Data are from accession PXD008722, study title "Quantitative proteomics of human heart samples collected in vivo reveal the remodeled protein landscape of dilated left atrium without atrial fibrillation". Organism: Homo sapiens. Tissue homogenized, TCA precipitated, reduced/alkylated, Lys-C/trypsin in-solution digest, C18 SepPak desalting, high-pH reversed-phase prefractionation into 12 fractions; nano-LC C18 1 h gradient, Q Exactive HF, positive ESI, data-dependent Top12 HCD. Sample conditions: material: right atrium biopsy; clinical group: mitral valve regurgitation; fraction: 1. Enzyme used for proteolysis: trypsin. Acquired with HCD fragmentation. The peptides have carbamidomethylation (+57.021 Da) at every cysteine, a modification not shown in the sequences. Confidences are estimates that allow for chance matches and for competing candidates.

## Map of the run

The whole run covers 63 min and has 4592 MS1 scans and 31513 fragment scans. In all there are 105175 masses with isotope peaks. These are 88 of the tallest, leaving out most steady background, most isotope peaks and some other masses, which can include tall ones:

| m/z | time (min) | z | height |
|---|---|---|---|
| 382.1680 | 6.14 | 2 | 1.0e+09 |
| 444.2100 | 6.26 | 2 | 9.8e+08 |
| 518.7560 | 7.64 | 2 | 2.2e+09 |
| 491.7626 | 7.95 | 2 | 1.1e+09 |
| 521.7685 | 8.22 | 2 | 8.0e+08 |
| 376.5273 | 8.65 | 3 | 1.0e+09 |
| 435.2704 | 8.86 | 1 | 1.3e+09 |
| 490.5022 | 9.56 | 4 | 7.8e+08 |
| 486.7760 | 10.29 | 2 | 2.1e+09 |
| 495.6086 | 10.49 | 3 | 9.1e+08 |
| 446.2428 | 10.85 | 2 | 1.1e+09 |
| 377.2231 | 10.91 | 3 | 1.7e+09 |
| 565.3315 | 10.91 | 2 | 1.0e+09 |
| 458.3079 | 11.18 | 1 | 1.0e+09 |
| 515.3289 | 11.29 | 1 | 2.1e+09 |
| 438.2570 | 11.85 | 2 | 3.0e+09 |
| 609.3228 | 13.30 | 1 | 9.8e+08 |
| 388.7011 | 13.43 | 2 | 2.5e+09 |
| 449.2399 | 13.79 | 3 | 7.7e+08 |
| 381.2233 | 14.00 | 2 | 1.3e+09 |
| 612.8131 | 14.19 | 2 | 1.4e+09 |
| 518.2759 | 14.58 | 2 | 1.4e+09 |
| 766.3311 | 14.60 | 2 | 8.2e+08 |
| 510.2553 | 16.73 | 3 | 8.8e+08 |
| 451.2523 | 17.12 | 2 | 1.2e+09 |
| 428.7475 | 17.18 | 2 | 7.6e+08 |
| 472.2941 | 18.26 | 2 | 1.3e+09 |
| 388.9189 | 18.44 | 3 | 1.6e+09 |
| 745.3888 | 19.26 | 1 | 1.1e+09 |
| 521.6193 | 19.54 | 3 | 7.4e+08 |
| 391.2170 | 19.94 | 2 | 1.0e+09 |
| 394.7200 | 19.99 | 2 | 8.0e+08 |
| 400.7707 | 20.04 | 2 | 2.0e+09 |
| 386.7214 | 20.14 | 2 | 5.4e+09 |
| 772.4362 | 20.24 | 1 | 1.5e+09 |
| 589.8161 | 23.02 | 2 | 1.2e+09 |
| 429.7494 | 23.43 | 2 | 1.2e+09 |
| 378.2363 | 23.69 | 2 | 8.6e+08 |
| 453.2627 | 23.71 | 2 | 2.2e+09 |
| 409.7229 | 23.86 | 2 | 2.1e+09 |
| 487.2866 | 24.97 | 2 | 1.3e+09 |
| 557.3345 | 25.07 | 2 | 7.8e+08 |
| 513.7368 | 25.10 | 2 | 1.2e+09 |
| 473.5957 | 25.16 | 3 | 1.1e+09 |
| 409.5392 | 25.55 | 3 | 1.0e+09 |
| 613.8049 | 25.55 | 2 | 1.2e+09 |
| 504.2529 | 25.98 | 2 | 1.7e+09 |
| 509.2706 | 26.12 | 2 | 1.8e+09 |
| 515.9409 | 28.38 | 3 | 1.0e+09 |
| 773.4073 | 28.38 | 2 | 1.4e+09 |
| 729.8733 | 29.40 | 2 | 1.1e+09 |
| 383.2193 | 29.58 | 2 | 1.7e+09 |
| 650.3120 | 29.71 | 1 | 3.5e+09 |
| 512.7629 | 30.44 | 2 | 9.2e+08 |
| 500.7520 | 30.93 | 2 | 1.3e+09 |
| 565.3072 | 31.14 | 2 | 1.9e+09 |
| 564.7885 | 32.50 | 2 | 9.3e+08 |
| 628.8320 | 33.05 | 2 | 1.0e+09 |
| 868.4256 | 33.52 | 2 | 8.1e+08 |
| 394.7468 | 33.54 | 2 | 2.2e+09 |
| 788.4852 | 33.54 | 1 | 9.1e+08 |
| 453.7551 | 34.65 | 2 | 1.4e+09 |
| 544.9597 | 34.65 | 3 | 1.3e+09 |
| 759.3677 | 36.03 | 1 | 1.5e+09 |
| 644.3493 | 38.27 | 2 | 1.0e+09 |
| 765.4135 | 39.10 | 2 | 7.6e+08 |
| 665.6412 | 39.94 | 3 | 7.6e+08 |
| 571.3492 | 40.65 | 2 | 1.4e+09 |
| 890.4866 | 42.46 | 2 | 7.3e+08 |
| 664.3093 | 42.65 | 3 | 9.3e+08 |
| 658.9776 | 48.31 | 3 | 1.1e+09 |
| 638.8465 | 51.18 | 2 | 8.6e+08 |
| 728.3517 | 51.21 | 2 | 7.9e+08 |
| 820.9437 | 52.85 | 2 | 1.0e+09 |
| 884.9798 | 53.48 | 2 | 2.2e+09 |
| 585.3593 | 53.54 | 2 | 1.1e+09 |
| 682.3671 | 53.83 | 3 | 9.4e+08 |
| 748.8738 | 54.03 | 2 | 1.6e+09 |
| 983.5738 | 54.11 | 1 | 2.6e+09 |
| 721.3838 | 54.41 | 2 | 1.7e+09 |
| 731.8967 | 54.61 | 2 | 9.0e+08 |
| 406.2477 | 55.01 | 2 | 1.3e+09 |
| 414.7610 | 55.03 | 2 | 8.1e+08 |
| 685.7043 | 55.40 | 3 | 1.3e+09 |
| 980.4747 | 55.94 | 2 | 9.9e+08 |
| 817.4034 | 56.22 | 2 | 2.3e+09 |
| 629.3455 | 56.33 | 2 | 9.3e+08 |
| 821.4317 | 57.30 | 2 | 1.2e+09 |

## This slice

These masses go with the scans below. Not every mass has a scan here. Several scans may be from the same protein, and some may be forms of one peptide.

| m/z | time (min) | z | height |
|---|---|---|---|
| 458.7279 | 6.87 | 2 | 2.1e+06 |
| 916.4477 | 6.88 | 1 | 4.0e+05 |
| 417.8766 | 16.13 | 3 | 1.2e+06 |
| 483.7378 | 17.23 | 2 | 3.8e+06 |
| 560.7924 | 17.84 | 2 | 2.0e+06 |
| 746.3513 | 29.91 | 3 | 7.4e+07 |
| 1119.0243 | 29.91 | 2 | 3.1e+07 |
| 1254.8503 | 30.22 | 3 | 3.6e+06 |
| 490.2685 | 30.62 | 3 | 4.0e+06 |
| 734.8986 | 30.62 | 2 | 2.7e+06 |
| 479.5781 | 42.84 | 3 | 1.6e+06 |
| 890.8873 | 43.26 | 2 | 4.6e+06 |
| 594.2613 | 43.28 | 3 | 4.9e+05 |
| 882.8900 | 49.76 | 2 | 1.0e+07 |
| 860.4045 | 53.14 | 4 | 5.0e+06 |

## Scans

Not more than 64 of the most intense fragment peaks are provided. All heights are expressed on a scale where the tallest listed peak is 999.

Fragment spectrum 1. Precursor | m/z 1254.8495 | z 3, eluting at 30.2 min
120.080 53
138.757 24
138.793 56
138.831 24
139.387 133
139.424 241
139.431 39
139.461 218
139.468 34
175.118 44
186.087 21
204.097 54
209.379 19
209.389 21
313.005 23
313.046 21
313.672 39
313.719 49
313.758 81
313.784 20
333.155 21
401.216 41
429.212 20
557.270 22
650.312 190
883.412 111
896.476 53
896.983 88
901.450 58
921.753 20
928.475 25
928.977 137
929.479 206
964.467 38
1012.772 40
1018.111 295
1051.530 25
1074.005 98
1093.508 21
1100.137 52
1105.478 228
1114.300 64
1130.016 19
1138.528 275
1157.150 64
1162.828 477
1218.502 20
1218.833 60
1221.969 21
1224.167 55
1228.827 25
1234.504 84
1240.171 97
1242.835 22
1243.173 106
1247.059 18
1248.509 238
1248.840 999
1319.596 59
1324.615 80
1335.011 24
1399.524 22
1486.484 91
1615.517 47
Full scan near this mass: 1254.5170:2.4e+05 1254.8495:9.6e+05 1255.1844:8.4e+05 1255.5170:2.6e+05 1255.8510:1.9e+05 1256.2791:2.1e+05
Peak identities: 175.118 [y_1] | 964.467 [y_8] | 1093.508 [y_9] | 1319.596 [y_11] | 901.450 [y_15^2] | 1074.005 [y_18^2] | 1138.528 [y_19^2] | 1324.615 [y_22^2] | 1162.828 [y_29^3] | 1114.300 [b_9] | 1486.484 [b_12] | 1615.517 [b_13] | 1221.969 [b_20^2] | 1335.011 [b_22^2] | 1399.524 [b_23^2] | 1130.016 [y_19-NH3^2] | 1248.509 [precursor-H2O^3] | 1248.840 [precursor-NH3^3] | 120.080 [imm. F]
Possible identities: {"CDGDFDCEDRTDEANCPTKRPEEVCGPTQFR isolated at M+1": "probable"}

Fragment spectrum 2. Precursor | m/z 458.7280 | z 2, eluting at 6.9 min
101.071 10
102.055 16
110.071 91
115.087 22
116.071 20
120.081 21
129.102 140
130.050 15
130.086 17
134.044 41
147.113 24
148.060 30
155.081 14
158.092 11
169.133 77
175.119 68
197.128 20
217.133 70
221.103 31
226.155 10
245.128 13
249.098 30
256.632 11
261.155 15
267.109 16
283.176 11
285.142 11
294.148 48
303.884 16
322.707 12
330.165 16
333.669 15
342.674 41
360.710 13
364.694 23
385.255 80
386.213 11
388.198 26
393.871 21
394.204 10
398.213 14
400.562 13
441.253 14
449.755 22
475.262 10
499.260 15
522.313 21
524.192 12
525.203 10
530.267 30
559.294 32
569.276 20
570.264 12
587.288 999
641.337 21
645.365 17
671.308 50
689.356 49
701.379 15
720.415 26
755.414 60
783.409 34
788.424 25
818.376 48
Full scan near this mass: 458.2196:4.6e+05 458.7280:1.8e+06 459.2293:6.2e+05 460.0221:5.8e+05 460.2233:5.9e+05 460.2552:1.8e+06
Peak identities: 134.044 [y_1] | 330.165 [y_3] | 386.213 [b_3] | 530.267 [b_5] | 587.288 [b_6] | 294.148 [b_6^2] | 342.674 [b_7^2] | 783.409 [b_8] | 256.632 [b_5-H2O^2] | 569.276 [b_6-H2O] | 570.264 [b_6-NH3] | 285.142 [b_6-H2O^2] | 333.669 [b_7-H2O^2] | 559.294 [a_6] | 755.414 [a_8] | 155.081 [internal GP] | 169.133 [internal PV-CO] | 197.128 [internal PV] | 101.071 [imm. Q]
Possible identities: {"RQTSGGPVD": "probable"}

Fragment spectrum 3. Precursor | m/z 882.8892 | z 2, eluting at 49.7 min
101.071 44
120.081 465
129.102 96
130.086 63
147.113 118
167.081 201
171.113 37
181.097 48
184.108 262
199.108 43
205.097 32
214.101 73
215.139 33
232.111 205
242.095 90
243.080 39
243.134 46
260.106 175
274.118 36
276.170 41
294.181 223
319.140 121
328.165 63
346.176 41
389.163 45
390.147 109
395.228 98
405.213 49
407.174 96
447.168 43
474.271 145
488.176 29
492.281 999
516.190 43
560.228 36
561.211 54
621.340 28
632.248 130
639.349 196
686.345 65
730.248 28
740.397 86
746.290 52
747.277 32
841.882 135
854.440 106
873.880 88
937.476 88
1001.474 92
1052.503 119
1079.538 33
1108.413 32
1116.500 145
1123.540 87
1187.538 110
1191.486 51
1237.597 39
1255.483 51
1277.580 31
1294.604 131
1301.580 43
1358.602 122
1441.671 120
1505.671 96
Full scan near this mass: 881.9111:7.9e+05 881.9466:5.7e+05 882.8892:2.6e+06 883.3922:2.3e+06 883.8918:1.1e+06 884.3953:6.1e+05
Peak identities: 147.113 [y_1] | 294.181 [y_2] | 395.228 [y_3] | 492.281 [y_4] | 639.349 [y_5] | 740.397 [y_6] | 854.440 [y_7] | 1001.474 [y_8] | 1116.500 [y_9] | 1187.538 [y_10] | 1301.580 [y_11] | 1358.602 [y_12] | 1505.671 [y_13] | 260.106 [b_2] | 407.174 [b_3] | 129.102 [y_1-H2O] | 130.086 [y_1-NH3] | 276.170 [y_2-H2O] | 474.271 [y_4-H2O] | 621.340 [y_5-H2O] | 937.476 [y_8-CH4SO] | 1052.503 [y_9-CH4SO] | 1123.540 [y_10-CH4SO] | 1294.604 [y_12-CH4SO] | 1441.671 [y_13-CH4SO] | 242.095 [b_2-H2O] | 243.080 [b_2-NH3] | 389.163 [b_3-H2O] | 390.147 [b_3-NH3] | 447.168 [b_4-NH3] | 560.228 [b_5-H2O] | 561.211 [b_5-NH3] | 632.248 [b_6-NH3] | 746.290 [b_7-H2O] | 747.277 [b_7-NH3] | 1108.413 [b_10-H2O] | 1255.483 [b_11-H2O] | 101.071 [a_1] | 232.111 [a_2] | 873.880 [precursor-H2O^2] | 171.113 [internal PT-CO] | 181.097 [internal PT-H2O] | 199.108 [internal PT] | 205.097 [internal FG] | 319.140 [internal FGN] | 328.165 [internal TFP-H2O] | 346.176 [internal TFP] | 120.081 [imm. F]
Possible identities: {"QMFGNADM[+15.9949]NTFPTFK": "secure"}

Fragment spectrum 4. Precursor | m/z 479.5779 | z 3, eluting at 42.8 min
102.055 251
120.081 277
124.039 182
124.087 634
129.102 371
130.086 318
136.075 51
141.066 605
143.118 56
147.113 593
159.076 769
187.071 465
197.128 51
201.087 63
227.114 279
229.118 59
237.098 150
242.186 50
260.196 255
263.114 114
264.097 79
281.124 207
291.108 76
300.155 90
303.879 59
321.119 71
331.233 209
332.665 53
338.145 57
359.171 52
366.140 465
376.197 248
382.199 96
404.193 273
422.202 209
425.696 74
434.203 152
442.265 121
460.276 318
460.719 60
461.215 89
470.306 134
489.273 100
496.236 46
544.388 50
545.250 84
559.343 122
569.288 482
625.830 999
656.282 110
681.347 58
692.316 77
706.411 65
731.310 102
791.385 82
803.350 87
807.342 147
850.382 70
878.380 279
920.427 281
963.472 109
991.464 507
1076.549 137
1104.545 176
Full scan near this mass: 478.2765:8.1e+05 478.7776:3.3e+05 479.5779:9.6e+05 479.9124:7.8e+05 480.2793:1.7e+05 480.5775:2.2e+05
Peak identities: 147.113 [y_1] | 260.196 [y_2] | 331.233 [y_3] | 460.276 [y_4] | 559.343 [y_5] | 706.411 [y_6] | 489.273 [y_8^2] | 569.288 [y_9^2] | 625.830 [y_10^2] | 187.071 [b_2] | 300.155 [b_3] | 731.310 [b_6] | 878.380 [b_7] | 129.102 [y_1-H2O] | 130.086 [y_1-NH3] | 242.186 [y_2-H2O] | 442.265 [y_4-H2O] | 681.347 [y_11-H2O^2] | 159.076 [a_2] | 850.382 [a_7] | 201.087 [internal EA] | 229.118 [internal VE] | 545.250 [internal LCRD] | 102.055 [imm. E] | 120.081 [imm. F]
Possible identities: {"GELCRDFVEALK": "secure"}

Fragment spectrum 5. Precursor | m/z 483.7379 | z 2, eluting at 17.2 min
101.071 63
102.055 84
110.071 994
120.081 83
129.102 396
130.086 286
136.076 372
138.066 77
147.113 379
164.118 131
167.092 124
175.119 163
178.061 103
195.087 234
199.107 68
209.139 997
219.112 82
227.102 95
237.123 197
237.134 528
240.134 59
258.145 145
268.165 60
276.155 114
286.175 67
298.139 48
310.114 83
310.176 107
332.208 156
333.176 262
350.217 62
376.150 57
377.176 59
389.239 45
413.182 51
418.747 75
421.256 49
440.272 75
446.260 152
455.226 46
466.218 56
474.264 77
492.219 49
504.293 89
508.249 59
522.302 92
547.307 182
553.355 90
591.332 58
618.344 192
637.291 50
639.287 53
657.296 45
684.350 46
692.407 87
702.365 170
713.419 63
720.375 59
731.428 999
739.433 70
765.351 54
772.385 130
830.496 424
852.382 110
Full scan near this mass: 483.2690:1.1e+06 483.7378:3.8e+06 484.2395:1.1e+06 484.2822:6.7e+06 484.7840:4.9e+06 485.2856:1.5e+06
Peak identities: 147.113 [y_1] | 310.176 [y_2] | 772.385 [y_6] | 455.226 [y_7^2] | 195.087 [b_2] | 310.114 [b_3] | 657.296 [b_6] | 129.102 [y_1-H2O] | 130.086 [y_1-NH3] | 492.219 [b_5-H2O] | 639.287 [b_6-H2O] | 167.092 [a_2] | 110.071 [imm. H] | 120.081 [imm. F] | 136.076 [imm. Y]
Possible identities: {"GHDVTFYK": "secure"}
Probable second peptide in the scan: HVLATLGEK, charge 2, m/z 484.28; its peaks: 237.134 [b_2] | 276.155 [y_2] | 333.176 [y_3] | 350.217 [b_3] | 421.256 [b_4] | 446.260 [y_4] | 522.302 [b_5] | 547.307 [y_5] | 618.344 [y_6] | 692.407 [b_7] | 731.428 [y_7] | 830.496 [y_8]

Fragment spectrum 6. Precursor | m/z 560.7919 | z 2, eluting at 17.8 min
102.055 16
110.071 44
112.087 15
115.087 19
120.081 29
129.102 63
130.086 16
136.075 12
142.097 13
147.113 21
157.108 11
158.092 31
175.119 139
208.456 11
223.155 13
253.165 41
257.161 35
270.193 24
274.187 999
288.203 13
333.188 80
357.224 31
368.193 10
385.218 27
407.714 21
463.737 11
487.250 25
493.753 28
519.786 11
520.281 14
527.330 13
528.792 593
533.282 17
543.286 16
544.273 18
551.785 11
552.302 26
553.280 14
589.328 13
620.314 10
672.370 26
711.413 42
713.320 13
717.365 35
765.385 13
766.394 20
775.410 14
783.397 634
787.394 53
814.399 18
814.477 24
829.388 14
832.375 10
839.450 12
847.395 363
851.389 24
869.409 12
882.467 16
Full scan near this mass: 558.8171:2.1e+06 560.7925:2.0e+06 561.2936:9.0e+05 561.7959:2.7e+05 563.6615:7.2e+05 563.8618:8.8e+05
Peak identities: 175.119 [y_1] | 274.187 [y_2] | 589.328 [y_5] | 851.389 [y_7] | 270.193 [b_2] | 385.218 [b_3] | 847.395 [b_7] | 157.108 [y_1-H2O] | 158.092 [y_1-NH3] | 257.161 [y_2-NH3] | 672.370 [y_6-CH4SO] | 787.394 [y_7-CH4SO] | 253.165 [b_2-NH3] | 368.193 [b_3-NH3] | 783.397 [b_7-CH4SO] | 829.388 [b_7-H2O] | 882.467 [b_8-CH4SO] | 357.224 [a_3] | 528.792 [precursor-CH4SO^2] | 551.785 [precursor-H2O^2] | 112.087 [imm. R-NH3]
Possible identities: {"LRDM[+15.9949]LSDVR": "secure"}

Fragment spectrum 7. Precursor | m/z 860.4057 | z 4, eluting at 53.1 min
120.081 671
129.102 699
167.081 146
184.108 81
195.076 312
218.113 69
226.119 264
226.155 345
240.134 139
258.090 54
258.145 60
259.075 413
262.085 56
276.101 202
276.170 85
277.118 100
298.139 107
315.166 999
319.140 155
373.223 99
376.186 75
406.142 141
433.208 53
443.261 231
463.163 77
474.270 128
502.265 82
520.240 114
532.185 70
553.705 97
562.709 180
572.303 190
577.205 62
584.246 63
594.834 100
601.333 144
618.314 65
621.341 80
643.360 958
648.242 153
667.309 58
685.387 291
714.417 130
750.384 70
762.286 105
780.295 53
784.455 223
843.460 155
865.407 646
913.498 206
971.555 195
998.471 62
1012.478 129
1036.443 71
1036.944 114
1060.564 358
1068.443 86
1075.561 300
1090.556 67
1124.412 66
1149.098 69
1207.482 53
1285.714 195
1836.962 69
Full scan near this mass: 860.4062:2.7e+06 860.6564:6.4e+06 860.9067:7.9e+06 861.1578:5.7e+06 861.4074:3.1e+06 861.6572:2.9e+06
Peak identities: 218.113 [y_2] | 315.166 [y_3] | 443.261 [y_4] | 572.303 [y_5] | 685.387 [y_6] | 784.455 [y_7] | 913.498 [y_8] | 1060.564 [y_9] | 594.834 [y_10^2] | 1285.714 [y_11] | 643.360 [y_11^2] | 1075.561 [y_18^2] | 1149.098 [y_19^2] | 276.101 [b_2] | 780.295 [b_7] | 298.139 [y_3-NH3] | 258.090 [b_2-H2O] | 259.075 [b_2-NH3] | 406.142 [b_3-NH3] | 463.163 [b_4-NH3] | 577.205 [b_5-NH3] | 648.242 [b_6-NH3] | 762.286 [b_7-H2O] | 1124.412 [b_10-H2O] | 1068.443 [b_18-H2O^2] | 226.119 [internal PQ] | 226.155 [internal PK] | 240.134 [internal EK-H2O] | 258.145 [internal EK] | 262.085 [internal M[+15.9949]N] | 276.170 [internal FK] | 277.118 [internal FE] | 319.140 [internal FGN] | 373.223 [internal PKF] | 376.186 [internal FEV] | 474.270 [internal PTFK] | 502.265 [internal PKFE] | 520.240 [internal KFED] | 601.333 [internal PKFEV] | 621.341 [internal PTFKF] | 714.417 [internal PKFEVI] | 750.384 [internal PTFKFE] | 120.081 [imm. F]
Possible identities: {"QM[+15.9949]FGNADM[+15.9949]NTFPTFKFEDPKFEVIEKPQA": "secure"}

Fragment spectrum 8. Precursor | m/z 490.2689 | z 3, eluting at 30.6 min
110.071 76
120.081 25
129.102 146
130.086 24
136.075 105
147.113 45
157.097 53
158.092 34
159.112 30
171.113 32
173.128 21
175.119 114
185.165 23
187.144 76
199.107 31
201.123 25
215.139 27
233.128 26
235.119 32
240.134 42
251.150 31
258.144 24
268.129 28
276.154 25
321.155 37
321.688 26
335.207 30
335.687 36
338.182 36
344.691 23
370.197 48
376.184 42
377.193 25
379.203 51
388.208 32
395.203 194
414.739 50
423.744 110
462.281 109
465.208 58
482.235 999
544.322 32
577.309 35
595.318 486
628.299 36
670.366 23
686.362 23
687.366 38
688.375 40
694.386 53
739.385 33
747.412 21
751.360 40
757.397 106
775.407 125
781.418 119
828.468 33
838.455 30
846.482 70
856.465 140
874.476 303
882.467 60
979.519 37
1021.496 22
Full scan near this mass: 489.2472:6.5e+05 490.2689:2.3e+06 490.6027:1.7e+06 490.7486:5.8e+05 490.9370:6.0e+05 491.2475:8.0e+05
Peak identities: 175.119 [y_1] | 338.182 [y_2] | 395.203 [y_3] | 482.235 [y_4] | 595.318 [y_5] | 694.386 [y_6] | 781.418 [y_7] | 882.467 [y_8] | 979.519 [y_9] | 240.134 [b_2] | 688.375 [b_6] | 344.691 [b_6^2] | 775.407 [b_7] | 388.208 [b_7^2] | 874.476 [b_8] | 158.092 [y_1-NH3] | 321.155 [y_2-NH3] | 377.193 [y_3-H2O] | 465.208 [y_4-NH3] | 577.309 [y_5-H2O] | 335.207 [b_3-H2O] | 670.366 [b_6-H2O] | 335.687 [b_6-H2O^2] | 757.397 [b_7-H2O] | 379.203 [b_7-H2O^2] | 856.465 [b_8-H2O] | 747.412 [a_7] | 846.482 [a_8] | 171.113 [internal PT-CO] | 173.128 [internal IS-CO] | 199.107 [internal PT] | 201.123 [internal IS] | 235.119 [internal HP] | 251.150 [internal IH] | 258.144 [internal ISG] | 110.071 [imm. H] | 136.075 [imm. Y]
Possible identities: {"[-17.0265]-QKIHPTSVISGYR": "secure"}

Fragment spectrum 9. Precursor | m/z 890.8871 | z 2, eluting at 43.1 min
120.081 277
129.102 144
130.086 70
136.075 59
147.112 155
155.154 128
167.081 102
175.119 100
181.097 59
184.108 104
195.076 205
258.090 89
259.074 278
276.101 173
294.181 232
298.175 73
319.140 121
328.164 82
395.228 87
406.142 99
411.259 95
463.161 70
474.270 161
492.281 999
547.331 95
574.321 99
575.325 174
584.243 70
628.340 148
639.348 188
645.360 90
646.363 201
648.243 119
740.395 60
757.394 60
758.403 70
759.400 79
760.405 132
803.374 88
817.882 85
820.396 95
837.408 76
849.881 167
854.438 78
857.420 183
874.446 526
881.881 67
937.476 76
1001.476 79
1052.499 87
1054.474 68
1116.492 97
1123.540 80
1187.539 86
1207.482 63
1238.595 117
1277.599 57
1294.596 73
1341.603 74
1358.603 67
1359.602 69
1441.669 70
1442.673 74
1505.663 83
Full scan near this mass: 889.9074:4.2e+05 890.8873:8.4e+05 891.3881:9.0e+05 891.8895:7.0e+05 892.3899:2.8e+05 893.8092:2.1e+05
Against scan 3, the neutral mass is about 16.00 Da heavier. The peaks in common include scan 3's y_5, y_6, y_7, y_8, y_9, y_10, y_12 and y_13. Shifted by that mass: scan 3's b_2 to 276.101.
Peak identities: 147.112 [y_1] | 294.181 [y_2] | 395.228 [y_3] | 492.281 [y_4] | 639.348 [y_5] | 740.395 [y_6] | 854.438 [y_7] | 1001.476 [y_8] | 1116.492 [y_9] | 1187.539 [y_10] | 1358.603 [y_12] | 1505.663 [y_13] | 276.101 [b_2] | 129.102 [y_1-H2O] | 130.086 [y_1-NH3] | 474.270 [y_4-H2O] | 837.408 [y_7-NH3] | 937.476 [y_8-CH4SO] | 1052.499 [y_9-CH4SO] | 1123.540 [y_10-CH4SO] | 1294.596 [y_12-CH4SO] | 1441.669 [y_13-CH4SO] | 258.090 [b_2-H2O] | 259.074 [b_2-NH3] | 406.142 [b_3-NH3] | 463.161 [b_4-NH3] | 648.243 [b_6-NH3] | 881.881 [precursor-H2O^2] | 319.140 [internal FGN] | 120.081 [imm. F] | 1359.602 [y_12 isotope] | 1442.673 [y_13-CH4SO isotope]
Possible identities: {"QM[+15.9949]FGNADM[+15.9949]NTFPTFK": "secure"}

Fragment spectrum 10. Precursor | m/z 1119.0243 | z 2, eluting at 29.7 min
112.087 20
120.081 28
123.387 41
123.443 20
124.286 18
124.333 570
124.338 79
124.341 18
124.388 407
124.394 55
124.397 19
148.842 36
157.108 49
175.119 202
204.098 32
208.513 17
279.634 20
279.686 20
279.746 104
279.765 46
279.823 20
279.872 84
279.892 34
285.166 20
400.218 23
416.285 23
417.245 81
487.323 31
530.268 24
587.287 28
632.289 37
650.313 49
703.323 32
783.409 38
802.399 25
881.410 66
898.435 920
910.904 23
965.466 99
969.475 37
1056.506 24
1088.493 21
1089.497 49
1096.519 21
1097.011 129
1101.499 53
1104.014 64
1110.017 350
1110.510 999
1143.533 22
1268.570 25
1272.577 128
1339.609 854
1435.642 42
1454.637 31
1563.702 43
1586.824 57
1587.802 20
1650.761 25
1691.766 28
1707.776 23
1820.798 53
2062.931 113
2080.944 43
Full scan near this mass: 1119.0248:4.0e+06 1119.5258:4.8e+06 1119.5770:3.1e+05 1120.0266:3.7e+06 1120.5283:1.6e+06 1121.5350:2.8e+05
Against scan 2, this peptide measures about 1320.59 Da heavier. Shared peaks include that scan's b_5, b_6 and b_8. Shifted by that mass: scan 2's y_1 to 1454.637 (y_12 here), y_3 to 1650.761 (y_14 here).
Peak identities: 175.119 [y_1] | 417.245 [y_3] | 802.399 [y_6] | 965.466 [y_7] | 1268.570 [y_10] | 1339.609 [y_11] | 1454.637 [y_12] | 1650.761 [y_14] | 1707.776 [y_15] | 2080.944 [y_19] | 285.166 [b_2] | 530.268 [b_5] | 587.287 [b_6] | 783.409 [b_8] | 898.435 [b_9] | 969.475 [b_10] | 1056.506 [b_11] | 1143.533 [b_12] | 1272.577 [b_13] | 1435.642 [b_14] | 1563.702 [b_15] | 1691.766 [b_16] | 1820.798 [b_17] | 910.904 [b_17^2] | 2062.931 [b_19] | 157.108 [y_1-H2O] | 400.218 [y_3-NH3] | 881.410 [b_9-NH3] | 1110.017 [precursor-H2O^2] | 1110.510 [precursor-NH3^2] | 112.087 [imm. R-NH3]
Possible identities: {"RQTSGGPVDASSEYQQELER": "secure"}

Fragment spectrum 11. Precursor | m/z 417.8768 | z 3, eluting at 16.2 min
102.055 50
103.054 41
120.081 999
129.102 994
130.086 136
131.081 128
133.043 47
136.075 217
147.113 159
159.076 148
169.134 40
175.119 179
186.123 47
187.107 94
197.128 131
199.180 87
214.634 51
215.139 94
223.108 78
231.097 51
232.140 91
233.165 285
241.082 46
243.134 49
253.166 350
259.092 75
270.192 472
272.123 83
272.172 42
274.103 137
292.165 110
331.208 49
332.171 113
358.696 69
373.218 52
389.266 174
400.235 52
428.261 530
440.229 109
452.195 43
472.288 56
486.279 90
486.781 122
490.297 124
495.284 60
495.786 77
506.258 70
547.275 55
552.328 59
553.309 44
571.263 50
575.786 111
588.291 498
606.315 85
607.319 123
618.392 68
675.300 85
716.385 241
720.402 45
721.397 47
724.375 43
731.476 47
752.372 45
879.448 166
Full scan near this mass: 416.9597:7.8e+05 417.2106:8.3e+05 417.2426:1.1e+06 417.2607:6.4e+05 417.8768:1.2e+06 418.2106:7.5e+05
Peak identities: 175.119 [y_1] | 232.140 [y_2] | 331.208 [y_3] | 428.261 [y_4] | 214.634 [y_4^2] | 588.291 [y_5] | 716.385 [y_6] | 358.696 [y_6^2] | 879.448 [y_7] | 440.229 [y_7^2] | 547.275 [y_9^2] | 575.786 [y_10^2] | 159.076 [b_2] | 274.103 [b_3] | 571.263 [y_5-NH3] | 131.081 [a_2] | 272.123 [internal GDV] | 452.195 [internal YKC] | 506.258 [internal DVYK] | 133.043 [imm. C(cam)] | 136.075 [imm. Y]
Possible identities: {"TGDVYKCPVGR": "secure"}

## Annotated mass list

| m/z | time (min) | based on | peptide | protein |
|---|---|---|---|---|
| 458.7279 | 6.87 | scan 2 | RQTSGGPVD | ATP5PF |
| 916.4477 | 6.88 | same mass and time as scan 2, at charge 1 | RQTSGGPVD | ATP5PF |
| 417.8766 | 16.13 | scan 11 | TGDVYKCPVGR | ITGA1 |
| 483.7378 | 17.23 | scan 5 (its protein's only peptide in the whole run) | GHDVTFYK | VSIR (rests on one peptide) |
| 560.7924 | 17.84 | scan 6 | LRDM[+15.9949]LSDVR | EPS15L1 |
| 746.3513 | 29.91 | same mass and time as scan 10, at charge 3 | RQTSGGPVDASSEYQQELER | ATP5PF |
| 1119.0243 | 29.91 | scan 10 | RQTSGGPVDASSEYQQELER | ATP5PF |
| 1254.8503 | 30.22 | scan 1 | CDGDFDCEDRTDEANCPTKRPEEVCGPTQFR isolated at M+1 | HSPG2 |
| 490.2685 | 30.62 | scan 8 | [-17.0265]-QKIHPTSVISGYR | TCP1 |
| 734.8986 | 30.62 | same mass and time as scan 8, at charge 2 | [-17.0265]-QKIHPTSVISGYR | TCP1 |
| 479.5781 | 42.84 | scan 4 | GELCRDFVEALK | LDHD |
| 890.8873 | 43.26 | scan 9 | QM[+15.9949]FGNADM[+15.9949]NTFPTFK | ATP5PF |
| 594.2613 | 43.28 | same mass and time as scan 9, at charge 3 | QM[+15.9949]FGNADM[+15.9949]NTFPTFK | ATP5PF |
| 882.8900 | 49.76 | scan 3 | QMFGNADM[+15.9949]NTFPTFK | ATP5PF |
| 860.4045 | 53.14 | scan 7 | QM[+15.9949]FGNADM[+15.9949]NTFPTFKFEDPKFEVIEKPQA | ATP5PF |

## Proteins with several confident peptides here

- Scans 2, 3, 7, 9 and 10: 4 peptides of ATP synthase peripheral stalk subunit F6, mitochondrial (ATP5PF, P18859). These scans cover residues 54-73 and 80-108 of its 108 residues.